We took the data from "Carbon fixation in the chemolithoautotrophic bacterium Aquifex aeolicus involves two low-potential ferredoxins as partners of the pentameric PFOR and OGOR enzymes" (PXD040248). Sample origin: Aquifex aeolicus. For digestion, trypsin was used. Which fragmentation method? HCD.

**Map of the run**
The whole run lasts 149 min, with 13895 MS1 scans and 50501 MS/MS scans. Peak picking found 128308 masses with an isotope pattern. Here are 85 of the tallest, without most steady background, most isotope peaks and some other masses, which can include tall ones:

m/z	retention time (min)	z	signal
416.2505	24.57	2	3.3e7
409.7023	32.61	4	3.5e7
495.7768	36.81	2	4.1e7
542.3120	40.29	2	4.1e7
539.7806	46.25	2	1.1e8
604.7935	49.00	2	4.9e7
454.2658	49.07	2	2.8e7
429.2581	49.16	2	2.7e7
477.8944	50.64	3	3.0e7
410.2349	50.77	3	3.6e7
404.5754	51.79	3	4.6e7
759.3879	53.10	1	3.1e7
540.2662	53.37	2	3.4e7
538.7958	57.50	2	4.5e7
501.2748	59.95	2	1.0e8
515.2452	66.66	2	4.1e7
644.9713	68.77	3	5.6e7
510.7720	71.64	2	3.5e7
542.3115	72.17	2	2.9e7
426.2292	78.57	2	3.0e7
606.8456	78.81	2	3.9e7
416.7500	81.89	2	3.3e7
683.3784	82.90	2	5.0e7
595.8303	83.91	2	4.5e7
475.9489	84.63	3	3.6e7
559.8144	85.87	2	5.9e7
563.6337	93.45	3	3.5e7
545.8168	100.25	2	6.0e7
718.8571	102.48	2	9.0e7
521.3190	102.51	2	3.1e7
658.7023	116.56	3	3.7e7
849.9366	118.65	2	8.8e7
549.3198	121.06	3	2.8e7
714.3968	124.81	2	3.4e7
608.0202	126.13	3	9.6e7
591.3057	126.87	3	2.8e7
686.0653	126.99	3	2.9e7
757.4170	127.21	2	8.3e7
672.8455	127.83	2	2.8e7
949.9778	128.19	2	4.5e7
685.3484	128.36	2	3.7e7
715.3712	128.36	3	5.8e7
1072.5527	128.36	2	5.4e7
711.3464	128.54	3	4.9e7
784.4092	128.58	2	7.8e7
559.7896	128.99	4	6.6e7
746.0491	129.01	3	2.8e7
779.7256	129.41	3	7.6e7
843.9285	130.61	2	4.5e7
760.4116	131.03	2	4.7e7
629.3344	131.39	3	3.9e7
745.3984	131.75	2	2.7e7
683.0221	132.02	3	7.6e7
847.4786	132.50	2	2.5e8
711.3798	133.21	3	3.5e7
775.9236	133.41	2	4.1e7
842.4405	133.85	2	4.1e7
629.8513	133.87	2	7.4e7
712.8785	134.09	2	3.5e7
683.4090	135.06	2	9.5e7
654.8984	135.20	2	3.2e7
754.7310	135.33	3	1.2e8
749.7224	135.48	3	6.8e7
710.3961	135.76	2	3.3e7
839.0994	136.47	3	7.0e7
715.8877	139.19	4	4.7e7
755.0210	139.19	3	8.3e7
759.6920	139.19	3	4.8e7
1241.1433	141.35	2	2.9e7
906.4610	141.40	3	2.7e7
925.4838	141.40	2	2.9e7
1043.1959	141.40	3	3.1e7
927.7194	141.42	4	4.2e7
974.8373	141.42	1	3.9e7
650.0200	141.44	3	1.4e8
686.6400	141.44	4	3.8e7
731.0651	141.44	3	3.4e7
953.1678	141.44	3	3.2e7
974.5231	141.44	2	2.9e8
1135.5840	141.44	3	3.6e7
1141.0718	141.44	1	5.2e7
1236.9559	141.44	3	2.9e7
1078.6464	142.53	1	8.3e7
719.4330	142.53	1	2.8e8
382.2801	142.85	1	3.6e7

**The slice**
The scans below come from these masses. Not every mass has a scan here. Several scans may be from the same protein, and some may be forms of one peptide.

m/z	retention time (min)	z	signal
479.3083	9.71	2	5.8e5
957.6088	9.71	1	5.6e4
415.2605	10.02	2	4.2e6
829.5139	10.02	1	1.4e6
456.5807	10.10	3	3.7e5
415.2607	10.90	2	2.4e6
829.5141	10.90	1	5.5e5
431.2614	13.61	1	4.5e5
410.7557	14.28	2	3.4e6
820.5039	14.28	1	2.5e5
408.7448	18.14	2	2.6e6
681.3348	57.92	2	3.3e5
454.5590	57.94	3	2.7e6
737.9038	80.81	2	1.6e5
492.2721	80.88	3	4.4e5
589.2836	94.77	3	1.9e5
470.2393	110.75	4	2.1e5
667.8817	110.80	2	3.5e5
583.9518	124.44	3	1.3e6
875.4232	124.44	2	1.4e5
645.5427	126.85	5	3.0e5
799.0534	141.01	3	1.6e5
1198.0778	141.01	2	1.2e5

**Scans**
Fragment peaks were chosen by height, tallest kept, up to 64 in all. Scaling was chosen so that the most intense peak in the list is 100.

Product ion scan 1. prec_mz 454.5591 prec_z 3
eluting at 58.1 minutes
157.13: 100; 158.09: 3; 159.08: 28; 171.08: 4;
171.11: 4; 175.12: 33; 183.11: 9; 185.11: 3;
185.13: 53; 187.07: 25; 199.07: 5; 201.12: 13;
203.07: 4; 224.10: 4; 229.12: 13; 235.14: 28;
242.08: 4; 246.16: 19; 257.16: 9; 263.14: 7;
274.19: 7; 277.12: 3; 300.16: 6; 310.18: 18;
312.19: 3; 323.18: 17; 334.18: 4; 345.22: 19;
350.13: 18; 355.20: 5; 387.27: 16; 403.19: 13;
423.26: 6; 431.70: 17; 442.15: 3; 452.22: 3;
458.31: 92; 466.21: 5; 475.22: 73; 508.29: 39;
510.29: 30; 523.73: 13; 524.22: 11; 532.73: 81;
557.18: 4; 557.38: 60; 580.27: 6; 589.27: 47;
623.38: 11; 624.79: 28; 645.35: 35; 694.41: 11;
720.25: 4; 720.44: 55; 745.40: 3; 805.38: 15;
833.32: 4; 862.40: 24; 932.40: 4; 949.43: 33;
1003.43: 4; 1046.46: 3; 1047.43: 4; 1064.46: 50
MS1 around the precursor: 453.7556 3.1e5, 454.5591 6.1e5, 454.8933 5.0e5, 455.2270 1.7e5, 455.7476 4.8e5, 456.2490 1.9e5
Sequence: LAIDSGC(+57.02)HYVAR 99%
From: Ferredoxin oxidoreductase beta subunit (forB1, O67255)
Assignments: a2 (157.13), y1-NH3 (158.09), internal-VA (171.11), y1 (175.12), b2 (185.13), internal-ID-CO (201.12), internal-DS (203.07), internal-ID (229.12), internal-YV-CO (235.14), y2 (246.16), internal-YV (263.14), internal-AID (300.16), y5^2+ (323.18), internal-YVA (334.18), y3 (345.22), y6^2+ (403.19), y7^2+ (431.70), internal-SGC(+57.02)H (442.15), y8-H2O^2+ (466.21), y8^2+ (475.22), y4 (508.29), y9-H2O^2+ (523.73), y9-NH3^2+ (524.22), y9^2+ (532.73), y10-H2O^2+ (580.27), y10^2+ (589.27), y11^2+ (624.79), y5 (645.35), y6 (805.38), y7 (862.40), y8-NH3 (932.40), y8 (949.43), y9-NH3 (1047.43), y9 (1064.46)

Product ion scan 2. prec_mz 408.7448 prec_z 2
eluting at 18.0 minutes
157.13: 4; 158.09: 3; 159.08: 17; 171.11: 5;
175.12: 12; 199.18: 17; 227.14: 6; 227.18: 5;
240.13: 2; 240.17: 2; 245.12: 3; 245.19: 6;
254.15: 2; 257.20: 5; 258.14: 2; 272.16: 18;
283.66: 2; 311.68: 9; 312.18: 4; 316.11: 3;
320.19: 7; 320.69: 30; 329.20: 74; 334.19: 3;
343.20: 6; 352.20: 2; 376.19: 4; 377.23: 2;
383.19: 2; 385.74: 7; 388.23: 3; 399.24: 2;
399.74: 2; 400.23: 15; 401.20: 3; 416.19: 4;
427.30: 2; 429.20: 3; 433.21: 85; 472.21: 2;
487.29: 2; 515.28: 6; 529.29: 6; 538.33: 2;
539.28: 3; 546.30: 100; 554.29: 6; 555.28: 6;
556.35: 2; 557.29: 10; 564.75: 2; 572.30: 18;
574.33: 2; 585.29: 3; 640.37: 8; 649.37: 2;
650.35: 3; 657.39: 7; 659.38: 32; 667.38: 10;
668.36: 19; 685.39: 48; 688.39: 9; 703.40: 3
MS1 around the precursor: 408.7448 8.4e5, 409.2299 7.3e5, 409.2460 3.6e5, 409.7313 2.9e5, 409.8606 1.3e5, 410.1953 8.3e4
Sequence: KKEEGLL 85%; alternatively none of these 15%
From: Ferredoxin oxidoreductase beta subunit (forB1, O67255)
Assignments: y2-H2O (227.18), b2-NH3 (240.17), y2 (245.19), b2 (257.20), b4^2+ (258.14), internal-EEG (316.11), b6-H2O^2+ (334.19), b6^2+ (343.20), parent-H2O^2+ (399.74), parent-NH3^2+ (400.23), internal-EEGL (429.20), b4 (515.28), b5-H2O (554.29), b5-NH3 (555.28), b5 (572.30), a6 (657.39), b6-H2O (667.38), b6-NH3 (668.36), b6 (685.39), y6 (688.39)
Likely co-fragmented peptide: SAIIGNSR, 2+, precursor 409.23. Ions: b2 (159.08), y1 (175.12), b3 (272.16), y3 (376.19), y4 (433.21), y5 (546.30), y6 (659.38)

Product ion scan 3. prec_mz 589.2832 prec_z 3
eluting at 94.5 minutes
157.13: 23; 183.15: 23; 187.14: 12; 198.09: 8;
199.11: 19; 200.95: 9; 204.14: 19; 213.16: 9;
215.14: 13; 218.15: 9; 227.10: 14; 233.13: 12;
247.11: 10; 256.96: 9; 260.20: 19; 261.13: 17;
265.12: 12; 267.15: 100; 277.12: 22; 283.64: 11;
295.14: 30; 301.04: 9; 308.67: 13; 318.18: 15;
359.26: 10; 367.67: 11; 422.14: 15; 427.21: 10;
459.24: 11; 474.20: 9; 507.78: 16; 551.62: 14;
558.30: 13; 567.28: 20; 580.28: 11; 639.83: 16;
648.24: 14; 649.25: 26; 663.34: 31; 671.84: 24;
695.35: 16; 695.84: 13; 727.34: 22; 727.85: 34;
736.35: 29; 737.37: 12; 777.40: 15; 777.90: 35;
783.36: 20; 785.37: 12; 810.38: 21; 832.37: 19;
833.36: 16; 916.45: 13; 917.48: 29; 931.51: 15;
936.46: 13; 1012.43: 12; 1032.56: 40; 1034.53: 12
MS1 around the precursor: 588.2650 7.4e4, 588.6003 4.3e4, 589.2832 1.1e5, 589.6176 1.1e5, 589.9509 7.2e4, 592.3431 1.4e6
Sequence: FFEYM(+15.99)TDEAKEVIK 99%
From: Ferredoxin oxidoreductase beta subunit (forB1, O67255)
Assignments: y2 (260.20), a2 (267.15), b2 (295.14), y3 (359.26), y9-H2O^2+ (507.78), y11-CH4SO^2+ (639.83), y11^2+ (671.84), y12-H2O^2+ (727.34), y12-NH3^2+ (727.85), y12^2+ (736.35), b13^2+ (810.38), y8 (931.51), y9 (1032.56)
Likely co-fragmented peptide: M(+15.99)SHEFIAFTDYGEAK, 3+, precursor 587.93. Ions: y2 (218.15), y5 (567.28), b5 (648.24), y7 (783.36), b7 (832.37)

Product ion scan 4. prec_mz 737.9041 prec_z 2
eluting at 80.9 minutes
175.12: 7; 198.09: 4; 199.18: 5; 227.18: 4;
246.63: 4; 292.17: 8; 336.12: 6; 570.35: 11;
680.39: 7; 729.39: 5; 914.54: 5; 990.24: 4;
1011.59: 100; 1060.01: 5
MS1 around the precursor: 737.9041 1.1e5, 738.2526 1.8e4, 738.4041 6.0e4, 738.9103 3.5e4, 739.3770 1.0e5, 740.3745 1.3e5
Sequence: DGYKPNQSIAILR 90%
From: Large ribosomal subunit protein uL22 (rplV, O66436)
Assignments: y1 (175.12), internal-IL-CO (199.18), internal-IL (227.18), internal-YK (292.17), b3 (336.12), y10^2+ (570.35), y12^2+ (680.39), parent-NH3^2+ (729.39), y8 (914.54), y9 (1011.59)

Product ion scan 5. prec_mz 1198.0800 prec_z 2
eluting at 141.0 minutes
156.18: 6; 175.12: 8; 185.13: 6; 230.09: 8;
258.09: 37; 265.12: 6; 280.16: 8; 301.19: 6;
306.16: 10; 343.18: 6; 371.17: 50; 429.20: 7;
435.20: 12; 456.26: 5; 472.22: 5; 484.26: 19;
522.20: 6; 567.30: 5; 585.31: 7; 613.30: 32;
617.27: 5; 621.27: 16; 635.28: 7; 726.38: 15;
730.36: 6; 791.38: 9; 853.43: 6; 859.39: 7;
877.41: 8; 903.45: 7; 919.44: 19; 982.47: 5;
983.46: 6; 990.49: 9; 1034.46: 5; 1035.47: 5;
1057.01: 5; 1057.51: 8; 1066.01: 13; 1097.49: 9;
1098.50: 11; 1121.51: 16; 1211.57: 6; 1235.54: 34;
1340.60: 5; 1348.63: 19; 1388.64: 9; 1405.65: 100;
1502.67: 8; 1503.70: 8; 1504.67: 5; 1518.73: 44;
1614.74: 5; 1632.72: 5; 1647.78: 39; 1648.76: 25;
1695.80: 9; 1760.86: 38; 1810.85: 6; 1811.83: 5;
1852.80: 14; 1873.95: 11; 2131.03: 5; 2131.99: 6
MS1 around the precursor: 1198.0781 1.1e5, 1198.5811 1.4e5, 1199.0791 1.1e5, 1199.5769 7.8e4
Sequence: YTPC(+57.02)ILEIGLNSDQGLWEMR 99%
From: Ferredoxin oxidoreductase beta subunit (forB1, O67255)
Assignments: y1 (175.12), internal-PC(+57.02)-CO (230.09), internal-PC(+57.02) (258.09), b2 (265.12), y2 (306.16), internal-PC(+57.02)I (371.17), y3 (435.20), internal-TPC(+57.02)I (472.22), internal-PC(+57.02)IL (484.26), b4 (522.20), internal-PC(+57.02)ILE (613.30), b5-H2O (617.27), y4 (621.27), b5 (635.28), internal-PC(+57.02)ILEI (726.38), b6-H2O (730.36), y6 (791.38), b7-H2O (859.39), b7 (877.41), y7 (919.44), b8 (990.49), y8 (1034.46), y8 isotope (1035.47), y18-H2O^2+ (1057.01), y18-NH3^2+ (1057.51), y18^2+ (1066.01), y9 (1121.51), y10 (1235.54), y11 (1348.63), y12 (1405.65), y13 (1518.73), y14 (1647.78), y15 (1760.86), y16 (1873.95), y18 (2131.03)

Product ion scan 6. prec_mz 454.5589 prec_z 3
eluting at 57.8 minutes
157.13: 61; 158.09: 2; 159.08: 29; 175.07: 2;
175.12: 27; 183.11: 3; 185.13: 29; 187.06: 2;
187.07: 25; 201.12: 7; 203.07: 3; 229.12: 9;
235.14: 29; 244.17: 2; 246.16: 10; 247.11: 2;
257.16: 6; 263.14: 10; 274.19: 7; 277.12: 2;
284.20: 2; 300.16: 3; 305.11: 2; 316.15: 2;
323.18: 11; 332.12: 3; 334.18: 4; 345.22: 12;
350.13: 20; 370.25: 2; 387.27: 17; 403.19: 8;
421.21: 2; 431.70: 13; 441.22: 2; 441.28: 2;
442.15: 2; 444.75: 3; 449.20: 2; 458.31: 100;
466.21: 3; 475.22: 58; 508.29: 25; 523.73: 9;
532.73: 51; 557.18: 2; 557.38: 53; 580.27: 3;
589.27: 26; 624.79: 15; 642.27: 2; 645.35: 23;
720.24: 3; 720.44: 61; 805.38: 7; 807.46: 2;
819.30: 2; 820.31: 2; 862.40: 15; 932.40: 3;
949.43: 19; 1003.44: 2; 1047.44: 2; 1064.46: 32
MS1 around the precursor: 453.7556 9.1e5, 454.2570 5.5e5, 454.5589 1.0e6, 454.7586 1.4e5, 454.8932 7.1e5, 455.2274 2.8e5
Same precursor as scan 1 and at about the same time. The peaks in common include scan 1's y7, y7^2+, y8, y8^2+, y9, y9^2+, y10^2+ and y11^2+.
Sequence: LAIDSGC(+57.02)HYVAR 99%
From: Ferredoxin oxidoreductase beta subunit (forB1, O67255)
Assignments: a2 (157.13), y1-NH3 (158.09), internal-DS-CO (175.07), y1 (175.12), b2 (185.13), internal-ID-CO (201.12), internal-DS (203.07), internal-ID (229.12), internal-YV-CO (235.14), y2 (246.16), internal-YV (263.14), internal-AID (300.16), internal-IDS (316.15), y5^2+ (323.18), internal-YVA (334.18), y3 (345.22), y6^2+ (403.19), y7^2+ (431.70), y8-H2O^2+ (466.21), y8^2+ (475.22), y4 (508.29), y9-H2O^2+ (523.73), y9^2+ (532.73), y10-H2O^2+ (580.27), y10^2+ (589.27), y11^2+ (624.79), y5 (645.35), y6 (805.38), y7 (862.40), y8-NH3 (932.40), y8 (949.43), y9-NH3 (1047.44), y9 (1064.46)

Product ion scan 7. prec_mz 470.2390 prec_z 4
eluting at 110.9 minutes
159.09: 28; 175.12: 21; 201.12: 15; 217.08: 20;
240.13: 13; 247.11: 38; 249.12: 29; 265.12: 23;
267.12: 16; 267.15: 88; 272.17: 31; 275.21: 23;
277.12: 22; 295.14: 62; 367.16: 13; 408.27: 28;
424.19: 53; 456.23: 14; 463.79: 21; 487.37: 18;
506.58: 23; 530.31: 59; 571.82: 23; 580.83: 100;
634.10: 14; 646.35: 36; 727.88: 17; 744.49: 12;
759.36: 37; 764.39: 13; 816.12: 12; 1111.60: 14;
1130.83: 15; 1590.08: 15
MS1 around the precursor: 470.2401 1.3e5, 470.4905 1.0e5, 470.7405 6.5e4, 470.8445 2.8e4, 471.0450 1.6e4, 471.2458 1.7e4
Sequence: FFEYMTDEAKEVIKK 99%
From: Ferredoxin oxidoreductase beta subunit (forB1, O67255)
Assignments: internal-TD (217.08), internal-FE-CO (249.12), a2 (267.15), y2 (275.21), internal-FE (277.12), b2 (295.14), y7^2+ (408.27), b3 (424.19), y8-H2O^2+ (463.79), y4 (487.37), y9^2+ (530.31), y10-H2O^2+ (571.82), y10^2+ (580.83), y11^2+ (646.35), y12^2+ (727.88), y6 (744.49)

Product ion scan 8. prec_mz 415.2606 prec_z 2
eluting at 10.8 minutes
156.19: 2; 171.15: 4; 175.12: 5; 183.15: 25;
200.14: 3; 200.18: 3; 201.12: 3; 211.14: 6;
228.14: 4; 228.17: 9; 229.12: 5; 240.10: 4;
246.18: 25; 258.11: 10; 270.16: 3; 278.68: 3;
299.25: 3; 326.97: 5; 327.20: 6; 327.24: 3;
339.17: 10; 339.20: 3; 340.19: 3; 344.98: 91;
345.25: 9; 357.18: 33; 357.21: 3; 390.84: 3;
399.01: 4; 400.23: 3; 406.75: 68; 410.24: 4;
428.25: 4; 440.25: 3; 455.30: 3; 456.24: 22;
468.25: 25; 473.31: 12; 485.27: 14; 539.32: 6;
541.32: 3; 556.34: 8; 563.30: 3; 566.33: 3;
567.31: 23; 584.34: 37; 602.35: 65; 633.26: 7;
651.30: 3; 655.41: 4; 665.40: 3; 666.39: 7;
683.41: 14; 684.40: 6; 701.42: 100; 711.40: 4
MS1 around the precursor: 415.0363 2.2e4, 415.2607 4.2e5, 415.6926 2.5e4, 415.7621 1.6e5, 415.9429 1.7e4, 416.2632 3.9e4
Sequence: KVEQVVK 99%
From: Ferredoxin oxidoreductase beta subunit (forB1, O67255)
Assignments: internal-QV-CO (200.14), a2 (200.18), internal-VE-CO (201.12), b2-NH3 (211.14), internal-QV (228.14), b2 (228.17), internal-VE (229.12), internal-EQ-H2O (240.10), y2 (246.18), internal-EQ (258.11), internal-QVV (327.20), internal-VEQ-H2O (339.17), b3-H2O (339.20), b3-NH3 (340.19), y3 (345.25), internal-VEQ (357.18), b3 (357.21), parent-NH3^2+ (406.75), y4-H2O (455.30), b4-NH3 (468.25), y4 (473.31), b4 (485.27), a5 (556.34), b5-H2O (566.33), b5-NH3 (567.31), b5 (584.34), y5 (602.35), a6 (655.41), b6-H2O (665.40), b6-NH3 (666.39), b6 (683.41), y6 (701.42)

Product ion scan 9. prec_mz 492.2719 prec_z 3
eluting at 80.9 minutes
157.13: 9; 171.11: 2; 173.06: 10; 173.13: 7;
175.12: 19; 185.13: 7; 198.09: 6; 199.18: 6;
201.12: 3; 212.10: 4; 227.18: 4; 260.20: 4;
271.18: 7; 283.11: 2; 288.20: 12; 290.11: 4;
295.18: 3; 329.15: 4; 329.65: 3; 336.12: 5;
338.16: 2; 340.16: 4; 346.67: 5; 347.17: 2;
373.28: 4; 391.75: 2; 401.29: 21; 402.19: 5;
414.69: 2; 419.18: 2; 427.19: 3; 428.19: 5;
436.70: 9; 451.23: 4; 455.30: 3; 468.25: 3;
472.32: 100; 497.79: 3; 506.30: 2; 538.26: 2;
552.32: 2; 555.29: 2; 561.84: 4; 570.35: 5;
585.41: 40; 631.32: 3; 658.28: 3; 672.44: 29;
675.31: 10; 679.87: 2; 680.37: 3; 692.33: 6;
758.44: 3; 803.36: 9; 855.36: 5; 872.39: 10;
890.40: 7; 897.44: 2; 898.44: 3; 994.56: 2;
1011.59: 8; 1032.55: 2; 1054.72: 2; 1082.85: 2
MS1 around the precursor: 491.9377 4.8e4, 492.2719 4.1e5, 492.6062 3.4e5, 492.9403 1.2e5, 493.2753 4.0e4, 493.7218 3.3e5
The same neutral mass as scan 4, in a different charge state and at about the same time. Shared peaks include scan 4's b3, y1, y9 and y10^2+.
Sequence: DGYKPNQSIAILR 99%
From: Large ribosomal subunit protein uL22 (rplV, O66436)
Assignments: internal-IA-CO (157.13), b2 (173.06), internal-SI-CO (173.13), y1 (175.12), internal-IA (185.13), internal-IL-CO (199.18), internal-SI (201.12), internal-PN (212.10), internal-IL (227.18), y2-NH3 (271.18), y2 (288.20), b6-H2O^2+ (329.15), b6-NH3^2+ (329.65), b3 (336.12), b6^2+ (338.16), internal-PNQ (340.16), y7-H2O^2+ (391.75), y3 (401.29), b7^2+ (402.19), internal-PNQS (427.19), b8-H2O^2+ (436.70), y4-NH3 (455.30), internal-KPNQ (468.25), y4 (472.32), y9-NH3^2+ (497.79), y9^2+ (506.30), y10-NH3^2+ (561.84), y10^2+ (570.35), y5 (585.41), b6-NH3 (658.28), y6 (672.44), b6 (675.31), b7 (803.36), b8-H2O (872.39), b8 (890.40), y9-NH3 (994.56), y9 (1011.59)

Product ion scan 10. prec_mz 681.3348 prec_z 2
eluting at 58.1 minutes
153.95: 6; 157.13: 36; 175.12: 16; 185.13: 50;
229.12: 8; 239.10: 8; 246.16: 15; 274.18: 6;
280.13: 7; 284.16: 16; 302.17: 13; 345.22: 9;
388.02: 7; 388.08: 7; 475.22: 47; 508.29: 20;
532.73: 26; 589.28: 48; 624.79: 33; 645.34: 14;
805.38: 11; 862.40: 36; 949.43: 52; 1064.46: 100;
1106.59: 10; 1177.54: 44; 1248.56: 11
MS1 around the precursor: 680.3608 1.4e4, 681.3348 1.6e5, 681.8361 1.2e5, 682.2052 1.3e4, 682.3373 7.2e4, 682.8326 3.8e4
The same neutral mass as scan 6, in a different charge state and at about the same time. Shared peaks include scan 6's y6, y7, y8, y8^2+, y9, y9^2+, y10^2+ and y11^2+.
Sequence: LAIDSGC(+57.02)HYVAR 99%
From: Ferredoxin oxidoreductase beta subunit (forB1, O67255)
Assignments: a2 (157.13), y1 (175.12), b2 (185.13), internal-ID (229.12), y2 (246.16), y3 (345.22), y8^2+ (475.22), y4 (508.29), y9^2+ (532.73), y10^2+ (589.28), y11^2+ (624.79), y5 (645.34), y6 (805.38), y7 (862.40), y8 (949.43), y9 (1064.46), y10 (1177.54)

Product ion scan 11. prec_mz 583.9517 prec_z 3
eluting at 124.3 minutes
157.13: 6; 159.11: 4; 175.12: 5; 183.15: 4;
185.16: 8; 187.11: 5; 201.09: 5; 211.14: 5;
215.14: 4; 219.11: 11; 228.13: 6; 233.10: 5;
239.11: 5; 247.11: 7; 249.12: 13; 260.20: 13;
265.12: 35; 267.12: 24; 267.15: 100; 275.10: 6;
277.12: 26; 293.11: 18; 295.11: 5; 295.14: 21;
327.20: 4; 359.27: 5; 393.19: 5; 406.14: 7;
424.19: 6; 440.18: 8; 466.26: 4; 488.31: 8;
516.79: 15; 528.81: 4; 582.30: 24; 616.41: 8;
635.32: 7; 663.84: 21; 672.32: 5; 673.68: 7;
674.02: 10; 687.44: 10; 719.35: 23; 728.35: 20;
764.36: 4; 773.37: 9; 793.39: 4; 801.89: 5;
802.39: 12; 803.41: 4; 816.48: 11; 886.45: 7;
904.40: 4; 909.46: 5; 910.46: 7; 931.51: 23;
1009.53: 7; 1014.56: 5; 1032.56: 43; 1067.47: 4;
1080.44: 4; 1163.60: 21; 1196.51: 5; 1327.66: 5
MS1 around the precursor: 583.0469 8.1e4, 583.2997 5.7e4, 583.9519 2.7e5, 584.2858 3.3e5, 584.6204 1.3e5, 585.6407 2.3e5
Compared with scan 3, this peptide measures about 15.99 Da lighter. The peaks in common include that scan's b2, y2, y3, y8 and y9. Shifted by that mass, divided by the ion's charge: scan 3's y11^2+ to 663.84, y12^2+ to 728.35.
Sequence: FFEYMTDEAKEVIK 99%
From: Ferredoxin oxidoreductase beta subunit (forB1, O67255)
Assignments: internal-EA (201.09), internal-MT (233.10), internal-FE-CO (249.12), y2 (260.20), internal-EY-CO (265.12), internal-YM-CO (267.12), a2 (267.15), internal-EY-H2O (275.10), internal-FE (277.12), internal-EY (293.11), internal-YM (295.11), b2 (295.14), y3 (359.27), b3 (424.19), internal-FEY (440.18), y8^2+ (466.26), y4 (488.31), y9^2+ (516.79), y10^2+ (582.30), y5 (616.41), y11^2+ (663.84), y6 (687.44), y12-H2O^2+ (719.35), y12^2+ (728.35), y13^2+ (801.89), y7 (816.48), y8 (931.51), y9-H2O (1014.56), y9 (1032.56), y10 (1163.60)

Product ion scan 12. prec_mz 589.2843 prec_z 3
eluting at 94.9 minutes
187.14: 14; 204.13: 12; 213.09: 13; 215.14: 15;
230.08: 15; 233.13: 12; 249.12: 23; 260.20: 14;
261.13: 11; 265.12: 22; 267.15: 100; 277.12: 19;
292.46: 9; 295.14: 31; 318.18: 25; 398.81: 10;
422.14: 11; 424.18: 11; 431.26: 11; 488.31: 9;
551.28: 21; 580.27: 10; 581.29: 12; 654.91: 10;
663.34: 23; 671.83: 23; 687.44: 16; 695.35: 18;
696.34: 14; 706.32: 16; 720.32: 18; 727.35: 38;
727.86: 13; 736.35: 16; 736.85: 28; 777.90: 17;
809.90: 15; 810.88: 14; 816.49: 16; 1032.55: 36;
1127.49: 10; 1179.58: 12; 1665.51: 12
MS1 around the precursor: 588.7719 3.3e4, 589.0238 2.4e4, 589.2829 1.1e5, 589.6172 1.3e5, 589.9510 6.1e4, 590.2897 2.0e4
Same precursor as scan 3 and at about the same time. Recurring here: scan 3's b2, y2, y9, y11^2+ and y12^2+.
Sequence: FFEYM(+15.99)TDEAKEVIK 99%
From: Ferredoxin oxidoreductase beta subunit (forB1, O67255)
Assignments: internal-FE-CO (249.12), y2 (260.20), a2 (267.15), internal-FE (277.12), b2 (295.14), b3 (424.18), y4 (488.31), y10-H2O^2+ (581.29), y11^2+ (671.83), y6 (687.44), y12-H2O^2+ (727.35), y12^2+ (736.35), y12^2+ isotope (736.85), y13^2+ (809.90), y7 (816.49), y9 (1032.55), y10 (1179.58)

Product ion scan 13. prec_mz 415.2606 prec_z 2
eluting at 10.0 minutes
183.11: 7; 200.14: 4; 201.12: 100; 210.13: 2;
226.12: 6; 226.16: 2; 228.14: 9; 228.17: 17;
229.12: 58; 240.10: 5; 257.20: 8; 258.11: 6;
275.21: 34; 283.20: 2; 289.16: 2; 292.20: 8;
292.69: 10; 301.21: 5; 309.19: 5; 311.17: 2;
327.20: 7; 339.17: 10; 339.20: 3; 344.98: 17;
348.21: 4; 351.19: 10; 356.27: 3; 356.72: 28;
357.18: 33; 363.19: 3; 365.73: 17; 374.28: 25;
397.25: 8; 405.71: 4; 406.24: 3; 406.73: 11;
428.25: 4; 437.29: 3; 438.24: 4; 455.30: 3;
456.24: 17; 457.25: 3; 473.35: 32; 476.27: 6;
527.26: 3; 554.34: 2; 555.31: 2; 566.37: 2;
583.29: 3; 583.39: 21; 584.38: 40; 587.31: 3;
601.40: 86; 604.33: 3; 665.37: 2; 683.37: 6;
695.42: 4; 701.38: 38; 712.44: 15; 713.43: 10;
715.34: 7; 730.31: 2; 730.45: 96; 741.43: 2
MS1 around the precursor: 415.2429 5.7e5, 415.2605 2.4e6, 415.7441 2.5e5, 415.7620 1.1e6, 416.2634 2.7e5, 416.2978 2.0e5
Sequence: VEQVVKK 99%
From: Ferredoxin oxidoreductase beta subunit (forB1, O67255)
Assignments: internal-QV-CO (200.14), a2 (201.12), internal-QV (228.14), internal-VK (228.17), b2 (229.12), internal-EQ-H2O (240.10), y2-H2O (257.20), internal-EQ (258.11), y2 (275.21), y5-NH3^2+ (292.69), y5^2+ (301.21), internal-QVV (327.20), b3-H2O (339.17), y3-H2O (356.27), y6-H2O^2+ (356.72), b3 (357.18), y6^2+ (365.73), y3 (374.28), b4-H2O (438.24), internal-QVVK (455.30), b4 (456.24), y4 (473.35), b5 (555.31), y5-NH3 (584.38), y5 (601.40), y6-H2O (712.44), y6 (730.45)
Likely co-fragmented peptide: KPQLSEK, 2+, precursor 415.24. Ions: b2 (226.16), y3 (363.19), y4 (476.27), y5 (604.33), b6 (683.37), y6 (701.38)

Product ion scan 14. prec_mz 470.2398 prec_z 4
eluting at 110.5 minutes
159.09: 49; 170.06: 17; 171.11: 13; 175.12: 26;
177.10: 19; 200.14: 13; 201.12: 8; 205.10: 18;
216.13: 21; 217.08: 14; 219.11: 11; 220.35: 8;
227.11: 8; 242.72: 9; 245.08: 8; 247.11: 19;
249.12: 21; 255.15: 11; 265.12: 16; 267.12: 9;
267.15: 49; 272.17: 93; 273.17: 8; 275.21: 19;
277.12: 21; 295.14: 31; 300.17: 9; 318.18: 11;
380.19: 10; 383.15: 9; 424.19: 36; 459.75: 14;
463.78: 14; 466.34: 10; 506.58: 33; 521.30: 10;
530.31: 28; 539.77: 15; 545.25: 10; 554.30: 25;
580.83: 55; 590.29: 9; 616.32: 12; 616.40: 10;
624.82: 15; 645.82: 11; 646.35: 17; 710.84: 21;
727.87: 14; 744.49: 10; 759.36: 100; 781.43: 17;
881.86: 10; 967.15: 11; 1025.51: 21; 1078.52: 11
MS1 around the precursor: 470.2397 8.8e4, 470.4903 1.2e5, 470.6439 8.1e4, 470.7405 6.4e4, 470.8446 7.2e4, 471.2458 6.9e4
Same precursor as scan 7 and at about the same time. The peaks in common include that scan's b2, b3, y2, y6, y9^2+, y10^2+, y11^2+ and y12^2+.
Sequence: FFEYMTDEAKEVIKK 99%
From: Ferredoxin oxidoreductase beta subunit (forB1, O67255)
Assignments: a2 (267.15), y2 (275.21), b2 (295.14), b3 (424.19), y8-H2O^2+ (463.78), y9-H2O^2+ (521.30), y9^2+ (530.31), y10^2+ (580.83), y5 (616.40), y11^2+ (646.35), y12^2+ (727.87), y6 (744.49)

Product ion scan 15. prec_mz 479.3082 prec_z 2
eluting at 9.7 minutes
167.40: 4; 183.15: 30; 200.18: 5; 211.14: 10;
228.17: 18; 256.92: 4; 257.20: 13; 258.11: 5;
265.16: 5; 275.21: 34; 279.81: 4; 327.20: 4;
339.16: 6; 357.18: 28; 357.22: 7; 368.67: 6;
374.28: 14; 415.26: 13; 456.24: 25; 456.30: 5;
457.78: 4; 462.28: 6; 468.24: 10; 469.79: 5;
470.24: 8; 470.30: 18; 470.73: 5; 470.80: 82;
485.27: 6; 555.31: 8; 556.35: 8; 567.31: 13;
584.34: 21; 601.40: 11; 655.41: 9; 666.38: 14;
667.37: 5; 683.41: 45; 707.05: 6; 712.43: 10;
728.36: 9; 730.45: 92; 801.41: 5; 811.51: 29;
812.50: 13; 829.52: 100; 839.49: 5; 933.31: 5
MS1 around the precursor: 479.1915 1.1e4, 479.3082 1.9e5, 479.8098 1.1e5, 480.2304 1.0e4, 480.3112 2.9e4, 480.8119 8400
Against scan 8, this peptide measures about 128.10 Da heavier. Recurring here: scan 8's b2, b3, b4, b5 and b6. Moved by the same mass: that scan's y2 to 374.28 (y3 here), y4 to 601.40 (y5 here), y5 to 730.45 (y6 here), y6 to 829.52 (y7 here).
Sequence: KVEQVVKK 99%
From: Ferredoxin oxidoreductase beta subunit (forB1, O67255)
Assignments: a2 (200.18), b2-NH3 (211.14), b2 (228.17), y2-H2O (257.20), internal-EQ (258.11), y2 (275.21), internal-QVV (327.20), internal-VEQ-H2O (339.16), internal-VEQ (357.18), b3 (357.22), y3 (374.28), y7^2+ (415.26), internal-VEQV (456.24), b4-NH3 (468.24), parent-H2O^2+ (470.30), parent-NH3^2+ (470.80), b4 (485.27), a5 (556.35), b5-NH3 (567.31), b5 (584.34), y5 (601.40), a6 (655.41), b6-NH3 (666.38), b6 (683.41), y6-H2O (712.43), y6 (730.45), b7 (811.51), y7-NH3 (812.50), y7 (829.52)

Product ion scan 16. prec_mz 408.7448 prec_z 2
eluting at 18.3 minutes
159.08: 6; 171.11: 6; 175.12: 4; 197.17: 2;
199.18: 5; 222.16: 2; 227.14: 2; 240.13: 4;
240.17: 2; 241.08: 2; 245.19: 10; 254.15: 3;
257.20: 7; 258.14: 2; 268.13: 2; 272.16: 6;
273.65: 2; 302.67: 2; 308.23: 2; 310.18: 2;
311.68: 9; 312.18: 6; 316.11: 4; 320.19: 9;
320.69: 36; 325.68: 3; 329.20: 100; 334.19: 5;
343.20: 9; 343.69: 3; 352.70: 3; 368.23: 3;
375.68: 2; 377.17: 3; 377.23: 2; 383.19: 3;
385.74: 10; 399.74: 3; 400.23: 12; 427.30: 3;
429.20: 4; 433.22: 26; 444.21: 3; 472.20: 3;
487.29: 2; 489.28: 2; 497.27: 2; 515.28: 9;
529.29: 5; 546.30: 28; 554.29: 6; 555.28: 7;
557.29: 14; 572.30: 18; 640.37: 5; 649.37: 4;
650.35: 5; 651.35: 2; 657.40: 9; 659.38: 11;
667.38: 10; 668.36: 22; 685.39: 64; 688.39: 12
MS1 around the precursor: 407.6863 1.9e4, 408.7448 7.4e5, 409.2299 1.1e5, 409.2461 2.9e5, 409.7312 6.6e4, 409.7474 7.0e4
Same precursor as scan 2 and at about the same time. Shared peaks include scan 2's b2, b4, b4^2+, b5, b6, b6^2+, y2 and y6.
Sequence: KKEEGLL 90%
From: Ferredoxin oxidoreductase beta subunit (forB1, O67255)
Assignments: b2-NH3 (240.17), y2 (245.19), b2 (257.20), b4^2+ (258.14), internal-EEG (316.11), b6-H2O^2+ (334.19), b6^2+ (343.20), b3-H2O (368.23), parent-H2O^2+ (399.74), parent-NH3^2+ (400.23), internal-EEGL (429.20), internal-KEEG (444.21), b4-H2O (497.27), b4 (515.28), b5-H2O (554.29), b5-NH3 (555.28), b5 (572.30), a6 (657.40), b6-H2O (667.38), b6-NH3 (668.36), b6 (685.39), y6 (688.39)
Likely co-fragmented peptide: SAIIGNSR, 2+, precursor 409.23. Ions: b2 (159.08), y1 (175.12), b3 (272.16), y4 (433.22), y5 (546.30), y6 (659.38)

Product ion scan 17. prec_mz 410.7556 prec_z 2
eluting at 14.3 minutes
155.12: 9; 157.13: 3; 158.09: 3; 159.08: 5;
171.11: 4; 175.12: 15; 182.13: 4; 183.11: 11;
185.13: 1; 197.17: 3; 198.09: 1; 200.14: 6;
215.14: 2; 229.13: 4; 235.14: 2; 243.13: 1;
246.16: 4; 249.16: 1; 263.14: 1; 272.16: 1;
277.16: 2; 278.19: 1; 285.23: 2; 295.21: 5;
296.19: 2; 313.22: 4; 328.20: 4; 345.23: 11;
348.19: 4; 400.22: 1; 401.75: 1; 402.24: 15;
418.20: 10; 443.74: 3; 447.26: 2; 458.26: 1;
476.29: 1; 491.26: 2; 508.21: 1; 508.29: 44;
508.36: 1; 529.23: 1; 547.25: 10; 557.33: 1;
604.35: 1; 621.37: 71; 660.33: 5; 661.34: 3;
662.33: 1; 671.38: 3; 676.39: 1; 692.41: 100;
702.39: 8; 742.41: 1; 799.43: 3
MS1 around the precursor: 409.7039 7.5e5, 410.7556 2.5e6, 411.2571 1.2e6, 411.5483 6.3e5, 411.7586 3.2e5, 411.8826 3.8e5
Sequence: KAIYVAR 99%
From: Ferredoxin oxidoreductase beta subunit (forB1, O67255)
Assignments: internal-AI-CO (157.13), y1-NH3 (158.09), internal-VA (171.11), y1 (175.12), b2-H2O (182.13), b2-NH3 (183.11), internal-AI (185.13), b2 (200.14), y2-NH3 (229.13), internal-YV-CO (235.14), y2 (246.16), internal-IY-CO (249.16), internal-YV (263.14), internal-IY (277.16), a3 (285.23), b3-H2O (295.21), b3-NH3 (296.19), b3 (313.22), y3-NH3 (328.20), y3 (345.23), internal-AIY (348.19), parent-H2O^2+ (401.75), parent-NH3^2+ (402.24), internal-AIYV (447.26), b4 (476.29), y4-NH3 (491.26), y4 (508.29), y5-NH3 (604.35), y5 (621.37), y6 (692.41)
Likely co-fragmented peptide: SALEGADR, 2+, precursor 409.70. Ions: b2 (159.08), b3 (272.16), y4 (418.20), y5 (547.25), y6 (660.33)

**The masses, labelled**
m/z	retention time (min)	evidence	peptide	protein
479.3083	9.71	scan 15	KVEQVVKK	forB1
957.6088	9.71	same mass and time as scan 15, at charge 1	KVEQVVKK	forB1
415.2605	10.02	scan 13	VEQVVKK	forB1
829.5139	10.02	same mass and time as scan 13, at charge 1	VEQVVKK	forB1
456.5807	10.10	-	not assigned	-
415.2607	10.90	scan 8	KVEQVVK	forB1
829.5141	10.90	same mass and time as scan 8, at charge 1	KVEQVVK	forB1
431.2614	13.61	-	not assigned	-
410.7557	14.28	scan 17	KAIYVAR	forB1
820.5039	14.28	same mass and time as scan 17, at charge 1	KAIYVAR	forB1
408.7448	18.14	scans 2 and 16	KKEEGLL	forB1
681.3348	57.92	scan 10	LAIDSGC(+57.02)HYVAR	forB1
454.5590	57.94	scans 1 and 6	LAIDSGC(+57.02)HYVAR	forB1
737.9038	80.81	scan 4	DGYKPNQSIAILR	rplV
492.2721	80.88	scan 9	DGYKPNQSIAILR	rplV
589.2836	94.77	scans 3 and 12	FFEYM(+15.99)TDEAKEVIK	forB1
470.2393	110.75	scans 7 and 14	FFEYMTDEAKEVIKK	forB1
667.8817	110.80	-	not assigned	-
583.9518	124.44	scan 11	FFEYMTDEAKEVIK	forB1
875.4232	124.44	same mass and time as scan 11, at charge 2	FFEYMTDEAKEVIK	forB1
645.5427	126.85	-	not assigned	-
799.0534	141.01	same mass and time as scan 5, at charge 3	YTPC(+57.02)ILEIGLNSDQGLWEMR	forB1
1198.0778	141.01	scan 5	YTPC(+57.02)ILEIGLNSDQGLWEMR	forB1

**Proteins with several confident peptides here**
- Scans 1, 2, 3, 5, 6, 7, 8, 10, 11, 12, 13, 14, 15, 16 and 17: 9 peptides of Ferredoxin oxidoreductase beta subunit (forB1, O67255). These scans cover residues 195-206, 214-227, 237-256 and 265-286 of its 286 residues.